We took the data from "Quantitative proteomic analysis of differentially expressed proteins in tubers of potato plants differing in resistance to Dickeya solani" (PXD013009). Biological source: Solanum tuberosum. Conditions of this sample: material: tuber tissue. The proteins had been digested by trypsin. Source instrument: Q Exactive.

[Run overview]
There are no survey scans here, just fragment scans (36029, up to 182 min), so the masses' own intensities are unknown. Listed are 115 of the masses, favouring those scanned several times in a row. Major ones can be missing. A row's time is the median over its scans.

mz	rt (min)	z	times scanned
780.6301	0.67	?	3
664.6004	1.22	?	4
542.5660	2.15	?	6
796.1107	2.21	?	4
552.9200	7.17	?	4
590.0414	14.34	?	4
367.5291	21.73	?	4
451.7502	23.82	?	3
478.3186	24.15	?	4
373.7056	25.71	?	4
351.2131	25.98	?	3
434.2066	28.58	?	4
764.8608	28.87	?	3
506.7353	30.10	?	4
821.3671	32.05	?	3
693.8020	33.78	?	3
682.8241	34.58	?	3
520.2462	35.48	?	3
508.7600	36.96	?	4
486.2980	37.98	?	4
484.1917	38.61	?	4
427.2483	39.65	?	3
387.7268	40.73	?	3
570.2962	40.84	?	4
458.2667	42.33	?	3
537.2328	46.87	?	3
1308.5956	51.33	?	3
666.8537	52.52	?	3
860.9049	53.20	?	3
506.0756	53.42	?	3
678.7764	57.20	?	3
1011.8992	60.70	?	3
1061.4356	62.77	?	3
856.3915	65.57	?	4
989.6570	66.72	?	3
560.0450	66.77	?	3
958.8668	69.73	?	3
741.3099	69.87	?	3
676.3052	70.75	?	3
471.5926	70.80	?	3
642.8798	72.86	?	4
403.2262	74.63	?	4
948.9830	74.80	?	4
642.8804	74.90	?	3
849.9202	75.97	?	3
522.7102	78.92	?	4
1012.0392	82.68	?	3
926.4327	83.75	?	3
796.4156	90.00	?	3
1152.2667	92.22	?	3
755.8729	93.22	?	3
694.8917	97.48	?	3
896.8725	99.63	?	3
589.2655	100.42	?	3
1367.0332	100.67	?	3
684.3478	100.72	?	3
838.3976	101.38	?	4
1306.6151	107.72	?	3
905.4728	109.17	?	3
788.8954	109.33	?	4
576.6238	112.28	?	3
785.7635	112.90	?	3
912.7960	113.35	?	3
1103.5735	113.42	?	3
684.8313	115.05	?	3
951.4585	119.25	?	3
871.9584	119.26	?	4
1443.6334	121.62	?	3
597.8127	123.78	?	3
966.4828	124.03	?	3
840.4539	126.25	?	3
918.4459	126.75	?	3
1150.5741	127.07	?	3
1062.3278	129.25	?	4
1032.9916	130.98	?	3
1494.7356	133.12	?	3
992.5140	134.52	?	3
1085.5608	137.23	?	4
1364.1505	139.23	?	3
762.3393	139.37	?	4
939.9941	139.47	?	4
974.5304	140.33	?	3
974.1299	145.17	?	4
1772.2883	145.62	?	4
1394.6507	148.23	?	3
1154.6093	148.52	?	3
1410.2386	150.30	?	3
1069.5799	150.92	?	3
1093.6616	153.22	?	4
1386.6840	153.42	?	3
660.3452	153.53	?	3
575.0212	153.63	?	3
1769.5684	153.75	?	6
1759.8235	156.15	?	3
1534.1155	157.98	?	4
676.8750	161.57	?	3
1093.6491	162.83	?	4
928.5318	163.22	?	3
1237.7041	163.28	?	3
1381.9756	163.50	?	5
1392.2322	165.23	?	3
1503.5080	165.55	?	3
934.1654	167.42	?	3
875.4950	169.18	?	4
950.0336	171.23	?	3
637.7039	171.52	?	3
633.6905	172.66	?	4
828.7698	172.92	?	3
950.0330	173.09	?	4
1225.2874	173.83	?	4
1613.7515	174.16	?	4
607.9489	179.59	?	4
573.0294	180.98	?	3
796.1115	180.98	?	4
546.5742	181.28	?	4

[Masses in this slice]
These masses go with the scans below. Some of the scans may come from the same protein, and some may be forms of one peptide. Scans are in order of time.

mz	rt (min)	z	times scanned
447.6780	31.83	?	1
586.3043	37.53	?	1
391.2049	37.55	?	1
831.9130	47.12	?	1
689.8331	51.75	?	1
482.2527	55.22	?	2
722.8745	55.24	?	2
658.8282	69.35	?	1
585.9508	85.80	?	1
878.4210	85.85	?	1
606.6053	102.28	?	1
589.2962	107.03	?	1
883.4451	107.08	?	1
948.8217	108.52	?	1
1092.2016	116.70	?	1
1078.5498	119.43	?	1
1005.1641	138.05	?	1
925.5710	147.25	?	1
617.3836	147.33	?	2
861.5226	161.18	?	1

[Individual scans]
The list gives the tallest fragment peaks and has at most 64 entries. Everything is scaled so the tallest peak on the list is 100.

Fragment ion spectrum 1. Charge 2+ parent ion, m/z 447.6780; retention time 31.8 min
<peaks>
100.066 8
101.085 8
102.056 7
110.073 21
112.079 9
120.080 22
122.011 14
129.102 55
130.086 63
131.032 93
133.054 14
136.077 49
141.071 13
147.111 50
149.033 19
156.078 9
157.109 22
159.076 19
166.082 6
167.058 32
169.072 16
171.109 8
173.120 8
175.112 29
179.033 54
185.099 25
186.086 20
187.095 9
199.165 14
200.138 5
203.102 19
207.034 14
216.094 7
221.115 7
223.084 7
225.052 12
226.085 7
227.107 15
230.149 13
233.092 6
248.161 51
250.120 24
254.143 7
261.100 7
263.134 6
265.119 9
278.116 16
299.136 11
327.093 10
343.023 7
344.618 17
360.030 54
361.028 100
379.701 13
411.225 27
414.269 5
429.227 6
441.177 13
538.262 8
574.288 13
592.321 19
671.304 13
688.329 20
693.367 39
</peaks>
Leading candidate: GC[+45.9877]NYYTK, 0.90
From: Fructokinase (P37829)
Matched peaks: y1 (147.111), y2 (248.161), y3 (411.225), y4 (574.288), y5 (688.329), y1-H2O (129.102), y1-NH3 (130.086), y2-H2O (230.149), y5-NH3 (671.304), a2 (179.033), int(NYY) (441.177), Imm-Y (136.077)

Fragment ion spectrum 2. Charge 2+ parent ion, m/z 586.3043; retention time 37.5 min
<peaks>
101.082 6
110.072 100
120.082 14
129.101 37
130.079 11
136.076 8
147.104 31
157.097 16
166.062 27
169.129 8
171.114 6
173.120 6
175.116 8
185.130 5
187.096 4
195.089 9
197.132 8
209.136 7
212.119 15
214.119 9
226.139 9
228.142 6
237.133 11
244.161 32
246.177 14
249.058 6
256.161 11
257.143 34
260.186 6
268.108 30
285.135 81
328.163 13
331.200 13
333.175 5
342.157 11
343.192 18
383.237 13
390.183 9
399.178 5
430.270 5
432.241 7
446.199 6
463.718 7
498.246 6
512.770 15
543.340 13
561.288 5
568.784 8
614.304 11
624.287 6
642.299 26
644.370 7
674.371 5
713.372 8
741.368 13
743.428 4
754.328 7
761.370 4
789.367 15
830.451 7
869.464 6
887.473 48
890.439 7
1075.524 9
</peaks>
Leading candidate: FHGSVGGFHVK, 0.99
From: Fructokinase (P37829)
Matched peaks: y3 (383.237), y8 (830.451), y9 (887.473), y10 2+ (512.770), b2 (285.135), b3 (342.157), b7 (642.299), b8 (789.367), b9 2+ (463.718), y1-H2O (129.101), y9-H2O (869.464), b7-H2O (624.287), a7 (614.304), a8 (761.370), int(VG) (157.097), int(HG) (195.089), int(VGG) (214.119), int(HV) (237.133), int(GGFH) (399.178), Imm-H (110.072), Imm-F (120.082)

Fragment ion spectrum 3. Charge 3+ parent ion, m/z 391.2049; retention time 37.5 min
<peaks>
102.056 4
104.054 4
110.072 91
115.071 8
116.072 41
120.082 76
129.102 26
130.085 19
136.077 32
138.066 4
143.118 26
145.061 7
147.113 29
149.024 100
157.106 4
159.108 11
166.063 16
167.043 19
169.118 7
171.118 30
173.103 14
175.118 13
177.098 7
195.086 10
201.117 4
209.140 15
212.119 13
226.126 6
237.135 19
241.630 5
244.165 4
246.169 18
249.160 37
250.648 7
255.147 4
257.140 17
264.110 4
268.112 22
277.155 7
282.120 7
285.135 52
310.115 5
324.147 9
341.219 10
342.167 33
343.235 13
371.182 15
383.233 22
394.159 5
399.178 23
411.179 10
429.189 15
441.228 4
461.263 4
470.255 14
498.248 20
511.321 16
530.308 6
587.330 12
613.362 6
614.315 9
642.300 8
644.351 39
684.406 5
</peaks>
Leading candidate: FHGSVGGFHVK, 0.99
From: Fructokinase (P37829)
Matched peaks: y1 (147.113), y4 (530.308), y5 (587.330), y6 (644.351), b2 (285.135), b4 (429.189), b7 (642.300), y1-H2O (129.102), y1-NH3 (130.085), b3-H2O (324.147), b4-H2O (411.179), a2 (257.140), int(HGS-H2O) (264.110), int(HGS) (282.120), int(GGFH) (399.178), Imm-H (110.072), Imm-F (120.082)

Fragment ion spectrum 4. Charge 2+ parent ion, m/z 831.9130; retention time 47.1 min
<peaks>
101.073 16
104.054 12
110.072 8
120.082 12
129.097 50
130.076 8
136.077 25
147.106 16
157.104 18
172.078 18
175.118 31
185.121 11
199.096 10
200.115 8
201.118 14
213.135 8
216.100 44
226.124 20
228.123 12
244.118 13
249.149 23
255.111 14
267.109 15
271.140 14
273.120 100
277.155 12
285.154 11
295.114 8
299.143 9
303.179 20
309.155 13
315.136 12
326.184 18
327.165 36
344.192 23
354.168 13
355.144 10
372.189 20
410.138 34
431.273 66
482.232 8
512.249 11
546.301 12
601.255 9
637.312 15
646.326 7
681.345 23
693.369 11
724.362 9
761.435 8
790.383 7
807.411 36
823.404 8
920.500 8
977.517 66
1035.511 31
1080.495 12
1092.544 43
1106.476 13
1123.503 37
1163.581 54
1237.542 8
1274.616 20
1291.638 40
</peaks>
Leading candidate: TNGVQADGINFDKGAR, 0.99
From: Fructokinase (P37829)
Matched peaks: y1 (175.118), y3 (303.179), y4 (431.273), y5 (546.301), y6 (693.369), y7 (807.411), y8 (920.500), y9 (977.517), y10 (1092.544), y11 (1163.581), y12 (1291.638), y12 2+ (646.326), y14 2+ (724.362), b2 (216.100), b3 (273.120), b4 (372.189), y7-NH3 (790.383), y12-NH3 (1274.616), y12-H2O 2+ (637.312), b3-H2O (255.111), b5-H2O (482.232), a4 (344.192), precursor-NH3 2+ (823.404), int(NGV) (271.140), int(GVQ) (285.154), Imm-F (120.082)

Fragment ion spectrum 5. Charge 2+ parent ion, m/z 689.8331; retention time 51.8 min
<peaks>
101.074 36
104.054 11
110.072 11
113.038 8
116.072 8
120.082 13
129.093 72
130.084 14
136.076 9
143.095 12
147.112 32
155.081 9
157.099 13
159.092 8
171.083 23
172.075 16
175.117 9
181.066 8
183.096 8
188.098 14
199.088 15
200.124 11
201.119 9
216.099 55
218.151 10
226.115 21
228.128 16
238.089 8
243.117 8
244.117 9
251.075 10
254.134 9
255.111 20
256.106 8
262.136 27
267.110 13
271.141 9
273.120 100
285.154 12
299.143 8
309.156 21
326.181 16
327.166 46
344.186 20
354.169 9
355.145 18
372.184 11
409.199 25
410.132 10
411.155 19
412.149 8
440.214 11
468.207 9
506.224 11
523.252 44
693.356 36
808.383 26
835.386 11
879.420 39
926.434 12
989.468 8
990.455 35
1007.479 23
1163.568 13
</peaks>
Compared with scan 4, this peptide measures about 284.16 Da lighter. Shared peaks include that scan's b2, b3 and b4. Moved by the same mass: scan 4's y4 to 147.112 (y1 here), y7 to 523.252 (y4 here), y9 to 693.356 (y6 here), y10 to 808.383 (y7 here), y11 to 879.420 (y8 here).
Leading candidate: TNGVQADGINFDK, 0.99
From: Fructokinase (P37829)
Matched peaks: y1 (147.112), y4 (523.252), y6 (693.356), y7 (808.383), y8 (879.420), y8 2+ (440.214), y9 (1007.479), y11 (1163.568), b2 (216.099), b3 (273.120), b4 (372.184), y1-NH3 (130.084), y4-NH3 (506.224), y9-H2O (989.468), y9-NH3 (990.455), b3-H2O (255.111), int(GV) (157.099), int(NGV) (271.141), int(GVQ) (285.154), Imm-F (120.082)

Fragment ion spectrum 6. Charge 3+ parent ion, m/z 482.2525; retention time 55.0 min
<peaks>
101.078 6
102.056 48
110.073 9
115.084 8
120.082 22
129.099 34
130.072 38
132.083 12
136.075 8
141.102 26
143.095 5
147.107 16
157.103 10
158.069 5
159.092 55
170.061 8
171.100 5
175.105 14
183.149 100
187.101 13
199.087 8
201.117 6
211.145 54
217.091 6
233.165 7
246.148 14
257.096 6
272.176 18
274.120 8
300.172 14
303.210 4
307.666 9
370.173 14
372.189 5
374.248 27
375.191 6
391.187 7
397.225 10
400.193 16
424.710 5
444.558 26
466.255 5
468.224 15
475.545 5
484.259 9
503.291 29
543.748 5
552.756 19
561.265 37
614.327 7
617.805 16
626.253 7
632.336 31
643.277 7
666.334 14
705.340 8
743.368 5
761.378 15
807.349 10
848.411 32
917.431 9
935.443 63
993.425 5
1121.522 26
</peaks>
Leading candidate: LPLWSSEEEARK, 0.99
From: a variant or close relative of Fructokinase (P37829)
Matched peaks: y2 (303.210), y3 (374.248), y4 (503.291), y5 (632.336), y6 (761.378), y7 (848.411), y7 2+ (424.710), y8 (935.443), y8 2+ (468.224), y9 (1121.522), y9 2+ (561.265), y10 2+ (617.805), y11 2+ (666.334), y11 3+ (444.558), b2 (211.145), y5-H2O (614.327), y5-H2O 2+ (307.666), y6-H2O (743.368), y6-H2O 2+ (372.189), y8-H2O (917.431), y9-NH3 2+ (552.756), a2 (183.149), int(LW-CO) (272.176), int(WS) (274.120), int(LW) (300.172), int(PLW) (397.225), int(PLWS) (484.259), Imm-E (102.056), Imm-W (159.092)

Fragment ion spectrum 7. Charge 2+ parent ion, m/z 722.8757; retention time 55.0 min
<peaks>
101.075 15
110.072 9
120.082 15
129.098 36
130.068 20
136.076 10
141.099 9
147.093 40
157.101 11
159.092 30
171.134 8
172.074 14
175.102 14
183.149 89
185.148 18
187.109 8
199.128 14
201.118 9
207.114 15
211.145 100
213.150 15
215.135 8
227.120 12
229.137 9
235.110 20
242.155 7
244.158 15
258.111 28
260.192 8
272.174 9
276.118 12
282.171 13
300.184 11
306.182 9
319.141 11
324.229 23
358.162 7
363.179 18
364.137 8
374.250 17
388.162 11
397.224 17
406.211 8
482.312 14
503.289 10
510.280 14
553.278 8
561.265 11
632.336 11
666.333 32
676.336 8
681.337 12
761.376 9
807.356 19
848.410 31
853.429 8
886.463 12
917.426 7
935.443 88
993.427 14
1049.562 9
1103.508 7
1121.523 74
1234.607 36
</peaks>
Same neutral mass as scan 6, at another charge and at about the same time. The peaks in common include that scan's y4, y5, y6, y7, y8, y9, y9 2+ and y11 2+.
Leading candidate: LPLWSSEEEARK, 0.99
From: a variant or close relative of Fructokinase (P37829)
Matched peaks: y3 (374.250), y4 (503.289), y5 (632.336), y6 (761.376), y7 (848.410), y8 (935.443), y9 (1121.523), y9 2+ (561.265), y10 (1234.607), y11 2+ (666.333), b2 (211.145), b3 (324.229), y8-H2O (917.426), y9-H2O (1103.508), a2 (183.149), int(PLW) (397.224), Imm-W (159.092)

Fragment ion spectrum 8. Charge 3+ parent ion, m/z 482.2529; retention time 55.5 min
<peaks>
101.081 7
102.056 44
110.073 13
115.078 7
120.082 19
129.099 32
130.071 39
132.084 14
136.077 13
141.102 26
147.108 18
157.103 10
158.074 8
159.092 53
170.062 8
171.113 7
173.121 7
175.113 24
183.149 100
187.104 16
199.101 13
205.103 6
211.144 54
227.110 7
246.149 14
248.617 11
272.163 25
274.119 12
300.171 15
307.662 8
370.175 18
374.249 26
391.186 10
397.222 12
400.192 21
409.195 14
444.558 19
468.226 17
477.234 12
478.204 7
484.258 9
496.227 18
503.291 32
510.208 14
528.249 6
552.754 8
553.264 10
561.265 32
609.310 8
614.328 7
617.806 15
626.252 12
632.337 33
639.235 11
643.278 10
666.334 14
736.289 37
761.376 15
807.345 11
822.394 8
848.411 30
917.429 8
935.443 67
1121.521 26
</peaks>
Same neutral mass as scan 7, in a different charge state. Shared peaks include that scan's y4, y5, y6, y7, y8, y9, y9 2+ and y11 2+.
Leading candidate: LPLWSSEEEARK, 0.99
From: a variant or close relative of Fructokinase (P37829)
Matched peaks: y3 (374.249), y4 (503.291), y5 (632.337), y6 (761.376), y7 (848.411), y8 (935.443), y8 2+ (468.226), y9 (1121.521), y9 2+ (561.265), y10 2+ (617.806), y11 2+ (666.334), y11 3+ (444.558), b2 (211.144), y5-H2O (614.328), y8-H2O (917.429), y9-NH3 2+ (552.754), a2 (183.149), int(WS) (274.119), int(LW) (300.171), int(PLW) (397.222), int(PLWS) (484.258), Imm-E (102.056), Imm-W (159.092)

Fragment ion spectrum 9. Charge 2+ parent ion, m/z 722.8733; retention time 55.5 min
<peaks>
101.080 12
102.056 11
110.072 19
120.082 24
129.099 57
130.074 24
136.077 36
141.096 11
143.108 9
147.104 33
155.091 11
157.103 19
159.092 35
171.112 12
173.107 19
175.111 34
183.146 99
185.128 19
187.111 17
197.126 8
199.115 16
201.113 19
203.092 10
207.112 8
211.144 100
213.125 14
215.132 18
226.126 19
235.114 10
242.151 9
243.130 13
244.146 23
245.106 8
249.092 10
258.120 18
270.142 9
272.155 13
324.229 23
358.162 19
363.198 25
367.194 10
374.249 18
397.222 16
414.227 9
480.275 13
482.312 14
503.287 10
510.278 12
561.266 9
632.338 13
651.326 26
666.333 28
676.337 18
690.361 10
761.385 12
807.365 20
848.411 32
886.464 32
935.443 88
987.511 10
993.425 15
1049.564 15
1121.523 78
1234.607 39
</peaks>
The same neutral mass as scan 6, at another charge. The peaks in common include scan 6's y3, y5, y6, y7, y8, y9, y9 2+ and y11 2+.
Leading candidate: LPLWSSEEEARK, 0.99
From: a variant or close relative of Fructokinase (P37829)
Matched peaks: y3 (374.249), y5 (632.338), y6 (761.385), y7 (848.411), y8 (935.443), y9 (1121.523), y9 2+ (561.266), y10 (1234.607), y11 2+ (666.333), b2 (211.144), b3 (324.229), int(PLW) (397.222), Imm-E (102.056), Imm-W (159.092)

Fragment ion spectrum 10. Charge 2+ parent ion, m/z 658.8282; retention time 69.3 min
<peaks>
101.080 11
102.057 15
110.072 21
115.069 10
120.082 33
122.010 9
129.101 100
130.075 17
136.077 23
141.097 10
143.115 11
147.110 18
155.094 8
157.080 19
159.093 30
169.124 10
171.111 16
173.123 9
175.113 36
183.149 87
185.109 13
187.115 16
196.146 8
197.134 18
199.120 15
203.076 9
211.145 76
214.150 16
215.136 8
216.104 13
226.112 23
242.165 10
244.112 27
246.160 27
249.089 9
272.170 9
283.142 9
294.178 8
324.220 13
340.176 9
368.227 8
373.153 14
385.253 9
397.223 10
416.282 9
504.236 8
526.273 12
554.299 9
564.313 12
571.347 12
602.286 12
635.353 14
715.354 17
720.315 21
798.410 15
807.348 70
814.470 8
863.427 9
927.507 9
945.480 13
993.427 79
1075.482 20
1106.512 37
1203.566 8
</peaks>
Relative to scan 9, the neutral mass is about 128.09 Da lighter. Recurring here: that scan's b2. Shifted by that mass: that scan's y3 to 246.160 (y2 here), y5 to 504.236 (y4 here), y7 to 720.315 (y6 here), y8 to 807.348 (y7 here), y9 to 993.427 (y8 here).
Leading candidate: LPLWSSEEEAR, 0.99
From: a variant or close relative of Fructokinase (P37829)
Matched peaks: y2 (246.160), y4 (504.236), y6 (720.315), y7 (807.348), y8 (993.427), y9 (1106.512), y10 (1203.566), y10 2+ (602.286), b2 (211.145), a2 (183.149), int(PLW) (397.223), Imm-W (159.093)

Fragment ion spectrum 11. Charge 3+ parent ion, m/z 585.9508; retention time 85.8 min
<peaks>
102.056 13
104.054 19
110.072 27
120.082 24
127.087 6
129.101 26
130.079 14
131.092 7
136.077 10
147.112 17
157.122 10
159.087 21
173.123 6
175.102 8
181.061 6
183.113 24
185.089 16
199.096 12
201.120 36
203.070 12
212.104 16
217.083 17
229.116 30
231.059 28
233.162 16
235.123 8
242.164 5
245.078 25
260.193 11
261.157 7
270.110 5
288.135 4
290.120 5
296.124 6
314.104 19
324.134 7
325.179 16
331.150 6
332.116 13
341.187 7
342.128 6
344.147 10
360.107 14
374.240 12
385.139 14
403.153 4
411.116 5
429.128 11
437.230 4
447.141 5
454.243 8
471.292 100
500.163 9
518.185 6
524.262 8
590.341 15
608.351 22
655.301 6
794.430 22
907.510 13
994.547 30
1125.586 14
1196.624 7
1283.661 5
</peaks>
Leading candidate: IDDESAMSLWHPNLK, 0.99
From: Fructokinase (P37829)
Matched peaks: y1 (147.112), y2 (260.193), y3 (374.240), y4 (471.292), y5 (608.351), y6 (794.430), y7 (907.510), y8 (994.547), y9 (1125.586), y10 (1196.624), y11 (1283.661), b2 (229.116), b3 (344.147), y1-H2O (129.101), a2 (201.120), int(PN) (212.104), int(ES) (217.083), int(DD) (231.059), int(DE) (245.078), int(LWH) (437.230), int(SLWH) (524.262), Imm-E (102.056), Imm-M (104.054), Imm-H (110.072)

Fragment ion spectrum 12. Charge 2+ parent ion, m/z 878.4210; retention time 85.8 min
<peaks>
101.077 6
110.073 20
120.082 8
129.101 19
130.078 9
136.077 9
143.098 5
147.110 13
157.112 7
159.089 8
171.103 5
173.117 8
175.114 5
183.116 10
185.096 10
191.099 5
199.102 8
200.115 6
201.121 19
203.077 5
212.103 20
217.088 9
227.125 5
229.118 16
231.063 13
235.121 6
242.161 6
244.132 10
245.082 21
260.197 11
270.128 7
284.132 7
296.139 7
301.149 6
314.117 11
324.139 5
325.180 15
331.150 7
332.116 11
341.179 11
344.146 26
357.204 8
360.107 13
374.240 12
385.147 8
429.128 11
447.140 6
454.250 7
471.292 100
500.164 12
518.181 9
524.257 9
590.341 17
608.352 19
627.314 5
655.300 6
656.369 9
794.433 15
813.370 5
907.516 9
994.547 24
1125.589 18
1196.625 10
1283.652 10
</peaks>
The same neutral mass as scan 11, in a different charge state and at about the same time. Shared peaks include scan 11's y4, y5, y6, y7, y8, y9, y10 and y11.
Leading candidate: IDDESAMSLWHPNLK, 0.99
From: Fructokinase (P37829)
Matched peaks: y2 (260.197), y3 (374.240), y4 (471.292), y5 (608.352), y6 (794.433), y7 (907.516), y8 (994.547), y9 (1125.589), y10 (1196.625), y11 (1283.652), b2 (229.118), b3 (344.146), y1-H2O (129.101), y14-NH3 2+ (813.370), a2 (201.121), int(PN) (212.103), int(DD) (231.063), int(HP) (235.121), Imm-H (110.073)

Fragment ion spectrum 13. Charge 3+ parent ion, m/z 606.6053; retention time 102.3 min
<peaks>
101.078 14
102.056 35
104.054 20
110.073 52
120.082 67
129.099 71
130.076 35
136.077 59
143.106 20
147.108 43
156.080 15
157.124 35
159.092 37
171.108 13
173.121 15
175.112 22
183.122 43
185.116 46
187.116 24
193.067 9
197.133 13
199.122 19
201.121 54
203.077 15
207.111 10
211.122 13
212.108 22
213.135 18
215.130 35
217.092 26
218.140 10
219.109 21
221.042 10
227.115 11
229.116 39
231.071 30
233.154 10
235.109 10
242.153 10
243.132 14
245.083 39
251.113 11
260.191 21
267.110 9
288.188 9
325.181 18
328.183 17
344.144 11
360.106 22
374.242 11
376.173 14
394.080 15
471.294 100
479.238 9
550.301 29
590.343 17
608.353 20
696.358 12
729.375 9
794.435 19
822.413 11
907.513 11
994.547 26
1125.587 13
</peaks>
Leading candidate: IDDEC[+45.9877]AMSLWHPNLK, 0.99
From: a variant or close relative of Fructokinase (P37829)
Matched peaks: y3 (374.242), y4 (471.294), y5 (608.353), y6 (794.435), y7 (907.513), y8 (994.547), y9 (1125.587), b2 (229.116), b3 (344.144), a2 (201.121), int(DDE) (360.106), Imm-E (102.056), Imm-M (104.054), Imm-H (110.073), Imm-W (159.092)

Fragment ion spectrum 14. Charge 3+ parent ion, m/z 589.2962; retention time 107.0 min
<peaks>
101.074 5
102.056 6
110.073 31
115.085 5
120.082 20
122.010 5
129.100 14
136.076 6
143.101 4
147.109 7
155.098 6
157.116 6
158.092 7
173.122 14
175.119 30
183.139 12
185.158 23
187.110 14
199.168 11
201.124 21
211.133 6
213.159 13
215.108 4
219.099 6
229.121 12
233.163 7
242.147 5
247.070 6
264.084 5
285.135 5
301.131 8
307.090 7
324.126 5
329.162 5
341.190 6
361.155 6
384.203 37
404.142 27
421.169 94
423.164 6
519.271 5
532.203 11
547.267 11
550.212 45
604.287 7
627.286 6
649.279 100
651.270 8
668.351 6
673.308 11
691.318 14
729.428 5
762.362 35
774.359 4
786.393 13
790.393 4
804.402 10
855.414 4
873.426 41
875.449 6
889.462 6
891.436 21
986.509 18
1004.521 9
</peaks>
Leading candidate: VFHYGSISLIVEPC[+45.9877]R, 0.99
From: Fructokinase (P37829)
Matched peaks: y1 (175.119), y3 (421.169), y4 (550.212), y5 (649.279), y6 (762.362), y7 (875.449), b3 (384.203), b4 (547.267), b5 (604.287), b6 (691.318), b7 (804.402), b8 (891.436), b9 (1004.521), y1-NH3 (158.092), y2-NH3 (307.090), y3-NH3 (404.142), y4-H2O (532.203), b6-H2O (673.308), b7-H2O (786.393), b8-H2O (873.426), b9-H2O (986.509), a4 (519.271), int(SI) (201.124), int(IV) (213.159), int(VE) (229.121), int(FH) (285.135), int(HY) (301.131), Imm-E (102.056), Imm-H (110.073), Imm-F (120.082), Imm-Y (136.076)

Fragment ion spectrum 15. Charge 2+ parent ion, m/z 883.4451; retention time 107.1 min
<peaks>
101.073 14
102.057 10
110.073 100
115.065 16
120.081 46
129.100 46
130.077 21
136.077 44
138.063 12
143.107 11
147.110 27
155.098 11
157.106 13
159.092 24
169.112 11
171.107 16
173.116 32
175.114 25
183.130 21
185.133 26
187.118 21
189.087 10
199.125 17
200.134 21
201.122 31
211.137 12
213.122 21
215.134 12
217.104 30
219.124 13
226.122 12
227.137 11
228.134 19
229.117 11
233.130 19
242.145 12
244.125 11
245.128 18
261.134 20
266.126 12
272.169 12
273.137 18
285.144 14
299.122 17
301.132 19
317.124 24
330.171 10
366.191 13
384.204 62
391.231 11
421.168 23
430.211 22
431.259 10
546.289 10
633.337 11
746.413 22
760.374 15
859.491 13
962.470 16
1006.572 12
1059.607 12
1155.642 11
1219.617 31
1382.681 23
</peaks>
Leading candidate: VFHYGSISLIVEPC[+45.9877]R, 0.90
From: Fructokinase (P37829)
Matched peaks: y3 (421.168), y11 (1219.617), y12 (1382.681), y13 2+ (760.374), b3 (384.204), b3-H2O (366.191), Imm-H (110.073), Imm-F (120.081), Imm-Y (136.077)

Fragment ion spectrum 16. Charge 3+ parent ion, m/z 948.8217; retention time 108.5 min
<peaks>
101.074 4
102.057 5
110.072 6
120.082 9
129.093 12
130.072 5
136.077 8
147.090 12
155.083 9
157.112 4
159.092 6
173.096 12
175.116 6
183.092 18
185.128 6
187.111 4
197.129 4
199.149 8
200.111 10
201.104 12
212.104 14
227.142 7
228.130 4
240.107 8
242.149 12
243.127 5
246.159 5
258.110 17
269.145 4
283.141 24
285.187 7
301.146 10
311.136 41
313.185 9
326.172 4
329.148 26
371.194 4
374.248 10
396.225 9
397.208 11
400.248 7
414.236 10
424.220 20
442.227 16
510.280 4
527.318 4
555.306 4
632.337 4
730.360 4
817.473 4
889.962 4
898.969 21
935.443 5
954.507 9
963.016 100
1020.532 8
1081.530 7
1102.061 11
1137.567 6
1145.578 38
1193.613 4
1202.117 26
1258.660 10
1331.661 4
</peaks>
Compared with scan 8, this peptide measures about 1399.71 Da heavier. Shared peaks include that scan's y3, y5 and y8.
Leading candidate: EAGALLSYDPNLRLPLWSSEEEARK, 0.90
From: a variant or close relative of Fructokinase (P37829)
Matched peaks: y3 (374.248), y5 (632.337), y8 (935.443), y11 (1331.661), y16 2+ (963.016), y17 2+ (1020.532), y18 2+ (1102.061), y19 2+ (1145.578), y20 2+ (1202.117), y21 2+ (1258.660), b3 (258.110), b4 (329.148), b5 (442.227), y16-NH3 2+ (954.507), y20-NH3 2+ (1193.613), b4-H2O (311.136), b5-H2O (424.220), a1 (102.057), a5 (414.236), int(AL) (185.128), int(PN) (212.104), int(GAL) (242.149), int(AGAL) (313.185), Imm-Y (136.077), Imm-W (159.092)

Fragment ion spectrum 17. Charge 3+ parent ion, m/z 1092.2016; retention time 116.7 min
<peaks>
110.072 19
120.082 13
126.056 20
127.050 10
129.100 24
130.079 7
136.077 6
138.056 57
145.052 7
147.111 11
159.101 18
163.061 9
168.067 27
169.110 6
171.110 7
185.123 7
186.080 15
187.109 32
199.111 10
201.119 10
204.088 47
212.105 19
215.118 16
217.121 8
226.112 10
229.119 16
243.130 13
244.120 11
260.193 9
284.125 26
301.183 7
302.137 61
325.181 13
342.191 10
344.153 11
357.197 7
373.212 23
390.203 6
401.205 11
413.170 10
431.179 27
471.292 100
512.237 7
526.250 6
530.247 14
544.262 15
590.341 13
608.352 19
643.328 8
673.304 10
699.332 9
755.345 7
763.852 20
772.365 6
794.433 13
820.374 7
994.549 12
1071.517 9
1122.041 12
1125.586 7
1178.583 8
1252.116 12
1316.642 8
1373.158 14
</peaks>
Relative to scan 11, the neutral mass is about 1518.75 Da heavier. The peaks in common include scan 11's y1, y2, y4, y5, y6, y8 and y9.
Leading candidate: VSDVELEFLTGSNKIDDESAMSLWHPNLK, 0.99
From: a variant or close relative of Fructokinase (P37829)
Matched peaks: y1 (147.111), y2 (260.193), y4 (471.292), y5 (608.352), y6 (794.433), y8 (994.549), y9 (1125.586), y19 2+ (1071.517), y20 2+ (1122.041), y21 2+ (1178.583), y22 2+ (1252.116), y23 2+ (1316.642), b2 (187.109), b3 (302.137), b4 (401.205), b5 (530.247), b6 (643.328), b7 (772.365), b3-H2O (284.125), b5-H2O (512.237), int(VE) (229.119), int(LEF) (390.203), int(SDVE) (431.179), Imm-H (110.072), Imm-F (120.082)

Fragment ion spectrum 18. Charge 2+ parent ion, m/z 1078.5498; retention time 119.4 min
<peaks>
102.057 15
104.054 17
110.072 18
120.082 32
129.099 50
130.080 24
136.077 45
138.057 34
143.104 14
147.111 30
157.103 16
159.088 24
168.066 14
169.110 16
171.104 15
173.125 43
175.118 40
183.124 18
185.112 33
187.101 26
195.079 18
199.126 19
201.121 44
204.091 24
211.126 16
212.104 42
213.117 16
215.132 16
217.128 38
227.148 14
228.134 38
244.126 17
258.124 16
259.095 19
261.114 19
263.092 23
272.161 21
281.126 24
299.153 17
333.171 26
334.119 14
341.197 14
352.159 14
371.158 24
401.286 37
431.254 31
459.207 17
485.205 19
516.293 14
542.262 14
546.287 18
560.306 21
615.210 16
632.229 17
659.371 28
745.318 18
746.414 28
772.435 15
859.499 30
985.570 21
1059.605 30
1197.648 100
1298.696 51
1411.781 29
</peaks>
Leading candidate: NPSADM[+15.9949]LLTPDELNLDLIR, 0.99
From: Fructokinase (P37829)
Matched peaks: y1 (175.118), y3 (401.286), y8 (985.570), y10 (1197.648), y11 (1298.696), y12 (1411.781), b2 (212.104), b5 (485.205), b6 (632.229), b7 (745.318), b2-NH3 (195.079), b3-H2O (281.126), b4-H2O (352.159), b6-NH3 (615.210), int(PSAD) (371.158), Imm-M (104.054)

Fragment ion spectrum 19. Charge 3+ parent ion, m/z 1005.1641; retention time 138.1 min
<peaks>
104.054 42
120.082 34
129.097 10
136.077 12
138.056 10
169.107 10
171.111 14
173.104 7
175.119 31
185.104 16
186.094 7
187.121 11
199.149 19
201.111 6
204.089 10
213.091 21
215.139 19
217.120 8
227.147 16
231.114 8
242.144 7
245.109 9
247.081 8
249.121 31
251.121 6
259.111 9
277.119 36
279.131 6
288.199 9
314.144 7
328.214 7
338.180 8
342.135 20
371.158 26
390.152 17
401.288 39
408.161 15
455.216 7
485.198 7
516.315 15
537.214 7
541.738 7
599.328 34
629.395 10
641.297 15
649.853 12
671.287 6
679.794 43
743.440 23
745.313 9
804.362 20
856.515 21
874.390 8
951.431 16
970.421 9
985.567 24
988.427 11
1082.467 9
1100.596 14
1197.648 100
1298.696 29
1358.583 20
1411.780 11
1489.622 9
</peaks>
Compared with scan 18, this peptide measures about 857.39 Da heavier. Recurring here: scan 18's y1, y3, y8, y10, y11 and y12. Moved by the same mass: scan 18's b6 to 1489.622 (b12 here).
Leading candidate: EFMFYRNPSADMLLTPDELNLDLIR, 0.99
From: Fructokinase (P37829)
Matched peaks: y1 (175.119), y2 (288.199), y3 (401.288), y4 (516.315), y5 (629.395), y6 (743.440), y8 (985.567), y9 (1100.596), y10 (1197.648), y10 2+ (599.328), y11 (1298.696), y11 2+ (649.853), y12 (1411.780), b2 (277.119), b3 (408.161), b6 (874.390), b7 (988.427), b11 (1358.583), b11 2+ (679.794), b12 (1489.622), b12 2+ (745.313), b2-H2O (259.111), b3-H2O (390.152), b4-H2O (537.214), b7-H2O (970.421), b11-NH3 2+ (671.287), a2 (249.121), int(LT) (215.139), int(PSAD) (371.158), int(PDEL) (455.216), Imm-M (104.054), Imm-F (120.082), Imm-Y (136.077)

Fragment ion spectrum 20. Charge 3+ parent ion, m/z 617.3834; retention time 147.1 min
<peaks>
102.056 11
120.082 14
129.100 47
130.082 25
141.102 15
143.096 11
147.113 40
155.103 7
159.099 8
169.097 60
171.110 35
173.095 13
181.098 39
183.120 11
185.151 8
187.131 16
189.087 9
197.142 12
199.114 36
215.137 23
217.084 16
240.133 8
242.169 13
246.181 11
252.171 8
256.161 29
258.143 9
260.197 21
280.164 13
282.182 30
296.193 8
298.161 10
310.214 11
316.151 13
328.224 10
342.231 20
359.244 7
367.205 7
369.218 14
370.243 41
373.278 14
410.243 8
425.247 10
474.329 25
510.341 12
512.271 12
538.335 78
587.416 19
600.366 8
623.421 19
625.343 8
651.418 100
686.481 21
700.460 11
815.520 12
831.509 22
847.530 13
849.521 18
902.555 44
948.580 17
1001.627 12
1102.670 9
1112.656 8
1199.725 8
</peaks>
Leading candidate: KGAIPALPTVSEVLTLLK, 0.99
From: a variant or close relative of Fructokinase (P37829)
Matched peaks: y1 (147.113), y2 (260.197), y3 (373.278), y4 (474.329), y5 (587.416), y6 (686.481), y7 (815.520), y8 (902.555), y9 (1001.627), y10 (1102.670), y11 (1199.725), y11 2+ (600.366), b4 (370.243), b6 (538.335), b7 (651.418), b9 (849.521), b10 (948.580), b2-NH3 (169.097), b3-NH3 (240.133), b9-H2O (831.509), a6 (510.341), a7 (623.421), int(SE-CO) (189.087), int(LT) (215.137), int(SE) (217.084), int(AIP) (282.182), int(LTL-H2O) (310.214), int(VSE) (316.151), int(LTL) (328.224), Imm-E (102.056)

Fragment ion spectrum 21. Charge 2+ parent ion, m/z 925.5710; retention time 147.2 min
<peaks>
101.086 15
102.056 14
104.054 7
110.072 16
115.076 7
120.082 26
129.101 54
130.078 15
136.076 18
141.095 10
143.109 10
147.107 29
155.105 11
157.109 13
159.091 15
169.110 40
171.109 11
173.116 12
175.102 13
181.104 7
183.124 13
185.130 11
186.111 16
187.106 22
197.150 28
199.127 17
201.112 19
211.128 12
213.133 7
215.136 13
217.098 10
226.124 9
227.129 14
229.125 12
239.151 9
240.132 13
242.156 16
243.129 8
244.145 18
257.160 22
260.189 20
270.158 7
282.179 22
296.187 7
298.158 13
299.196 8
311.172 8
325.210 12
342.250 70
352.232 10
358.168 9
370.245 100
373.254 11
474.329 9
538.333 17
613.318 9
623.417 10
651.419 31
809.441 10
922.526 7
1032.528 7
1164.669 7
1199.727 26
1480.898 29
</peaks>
Same neutral mass as scan 20, in a different charge state and at about the same time. Shared peaks include scan 20's b4, b6, b7, y4 and y11.
Leading candidate: KGAIPALPTVSEVLTLLK, 0.90
From: a variant or close relative of Fructokinase (P37829)
Matched peaks: y4 (474.329), y11 (1199.727), y14 (1480.898), b3 (257.160), b4 (370.245), b6 (538.333), b7 (651.419), b12 (1164.669), y1-H2O (129.101), b3-H2O (239.151), b3-NH3 (240.132), b4-H2O (352.232), a4 (342.250), int(PTVSEV) (613.318), Imm-E (102.056)

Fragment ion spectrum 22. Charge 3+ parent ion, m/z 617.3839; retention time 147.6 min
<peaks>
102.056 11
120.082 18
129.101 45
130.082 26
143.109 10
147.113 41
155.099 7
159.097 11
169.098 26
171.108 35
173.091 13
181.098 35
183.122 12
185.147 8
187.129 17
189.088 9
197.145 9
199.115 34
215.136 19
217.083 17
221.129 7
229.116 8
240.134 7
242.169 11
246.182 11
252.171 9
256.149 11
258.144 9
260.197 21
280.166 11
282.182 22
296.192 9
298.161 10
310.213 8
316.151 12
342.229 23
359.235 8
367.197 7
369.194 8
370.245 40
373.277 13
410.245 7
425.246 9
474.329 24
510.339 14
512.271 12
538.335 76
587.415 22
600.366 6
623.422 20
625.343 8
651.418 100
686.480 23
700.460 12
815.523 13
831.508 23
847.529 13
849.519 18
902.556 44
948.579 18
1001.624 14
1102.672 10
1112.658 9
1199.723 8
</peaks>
Same precursor as scan 20. Shared peaks include that scan's y5, y6, y7, y8, y9, y10, y11 and y11 2+.
Leading candidate: KGAIPALPTVSEVLTLLK, 0.99
From: a variant or close relative of Fructokinase (P37829)
Matched peaks: y1 (147.113), y2 (260.197), y3 (373.277), y4 (474.329), y5 (587.415), y6 (686.480), y7 (815.523), y8 (902.556), y9 (1001.624), y10 (1102.672), y11 (1199.723), y11 2+ (600.366), b4 (370.245), b6 (538.335), b7 (651.418), b9 (849.519), b10 (948.579), y1-H2O (129.101), b2-NH3 (169.098), b3-NH3 (240.134), b9-H2O (831.508), a6 (510.339), a7 (623.422), int(SE-CO) (189.088), int(SE) (217.083), int(AIP) (282.182), int(VSE) (316.151), Imm-E (102.056)

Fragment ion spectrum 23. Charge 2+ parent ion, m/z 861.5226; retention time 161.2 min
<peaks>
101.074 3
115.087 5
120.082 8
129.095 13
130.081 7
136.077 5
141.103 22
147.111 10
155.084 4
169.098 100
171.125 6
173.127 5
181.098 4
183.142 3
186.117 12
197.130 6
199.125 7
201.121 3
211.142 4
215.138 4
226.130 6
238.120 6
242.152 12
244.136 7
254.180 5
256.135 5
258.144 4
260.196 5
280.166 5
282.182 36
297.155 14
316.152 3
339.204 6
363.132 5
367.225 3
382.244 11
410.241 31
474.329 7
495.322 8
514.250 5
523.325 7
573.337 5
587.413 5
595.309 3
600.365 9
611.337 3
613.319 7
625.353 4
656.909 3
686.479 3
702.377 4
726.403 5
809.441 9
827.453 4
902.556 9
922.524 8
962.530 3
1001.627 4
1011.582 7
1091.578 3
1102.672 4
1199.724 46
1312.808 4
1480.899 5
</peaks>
Compared with scan 21, this peptide measures about 128.10 Da lighter. Shared peaks include that scan's y4, y11 and y14. Moved by the same mass: that scan's b4 to 242.152 (b3 here), b6 to 410.241 (b5 here), b7 to 523.325 (b6 here).
Leading candidate: GAIPALPTVSEVLTLLK, 0.99
From: a variant or close relative of Fructokinase (P37829)
Matched peaks: y1 (147.111), y2 (260.196), y4 (474.329), y5 (587.413), y6 (686.479), y8 (902.556), y9 (1001.627), y10 (1102.672), y11 (1199.724), y11 2+ (600.365), y12 (1312.808), y12 2+ (656.909), y14 (1480.899), b3 (242.152), b4 (339.204), b5 (410.241), b6 (523.325), a5 (382.244), int(AIP) (282.182), int(VSE) (316.152), int(PTVSE) (514.250), int(PTVSEV) (613.319)

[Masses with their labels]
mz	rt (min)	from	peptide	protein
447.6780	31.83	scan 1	GC[+45.9877]NYYTK	Fructokinase (P37829)
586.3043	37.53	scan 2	FHGSVGGFHVK	Fructokinase (P37829)
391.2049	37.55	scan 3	FHGSVGGFHVK	Fructokinase (P37829)
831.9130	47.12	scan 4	TNGVQADGINFDKGAR	Fructokinase (P37829)
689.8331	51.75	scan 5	TNGVQADGINFDK	Fructokinase (P37829)
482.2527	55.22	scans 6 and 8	LPLWSSEEEARK	a variant or close relative of Fructokinase (P37829)
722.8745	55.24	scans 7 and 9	LPLWSSEEEARK	a variant or close relative of Fructokinase (P37829)
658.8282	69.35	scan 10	LPLWSSEEEAR	a variant or close relative of Fructokinase (P37829)
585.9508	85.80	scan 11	IDDESAMSLWHPNLK	Fructokinase (P37829)
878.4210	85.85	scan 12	IDDESAMSLWHPNLK	Fructokinase (P37829)
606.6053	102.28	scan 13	IDDEC[+45.9877]AMSLWHPNLK	a variant or close relative of Fructokinase (P37829)
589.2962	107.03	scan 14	VFHYGSISLIVEPC[+45.9877]R	Fructokinase (P37829)
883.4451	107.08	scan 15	VFHYGSISLIVEPC[+45.9877]R	Fructokinase (P37829)
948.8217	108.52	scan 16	EAGALLSYDPNLRLPLWSSEEEARK	a variant or close relative of Fructokinase (P37829)
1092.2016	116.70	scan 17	VSDVELEFLTGSNKIDDESAMSLWHPNLK	a variant or close relative of Fructokinase (P37829)
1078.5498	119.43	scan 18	NPSADM[+15.9949]LLTPDELNLDLIR	Fructokinase (P37829)
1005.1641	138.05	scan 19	EFMFYRNPSADMLLTPDELNLDLIR	Fructokinase (P37829)
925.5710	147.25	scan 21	KGAIPALPTVSEVLTLLK	a variant or close relative of Fructokinase (P37829)
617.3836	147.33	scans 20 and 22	KGAIPALPTVSEVLTLLK	a variant or close relative of Fructokinase (P37829)
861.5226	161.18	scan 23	GAIPALPTVSEVLTLLK	a variant or close relative of Fructokinase (P37829)

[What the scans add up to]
- Scans 1, 2, 3, 4, 5, 6, 7, 8, 9, 10, 11, 12, 13, 14, 15, 16, 17, 18, 19, 20, 21, 22 and 23: 15 peptides of Fructokinase (P37829) or of its close relatives.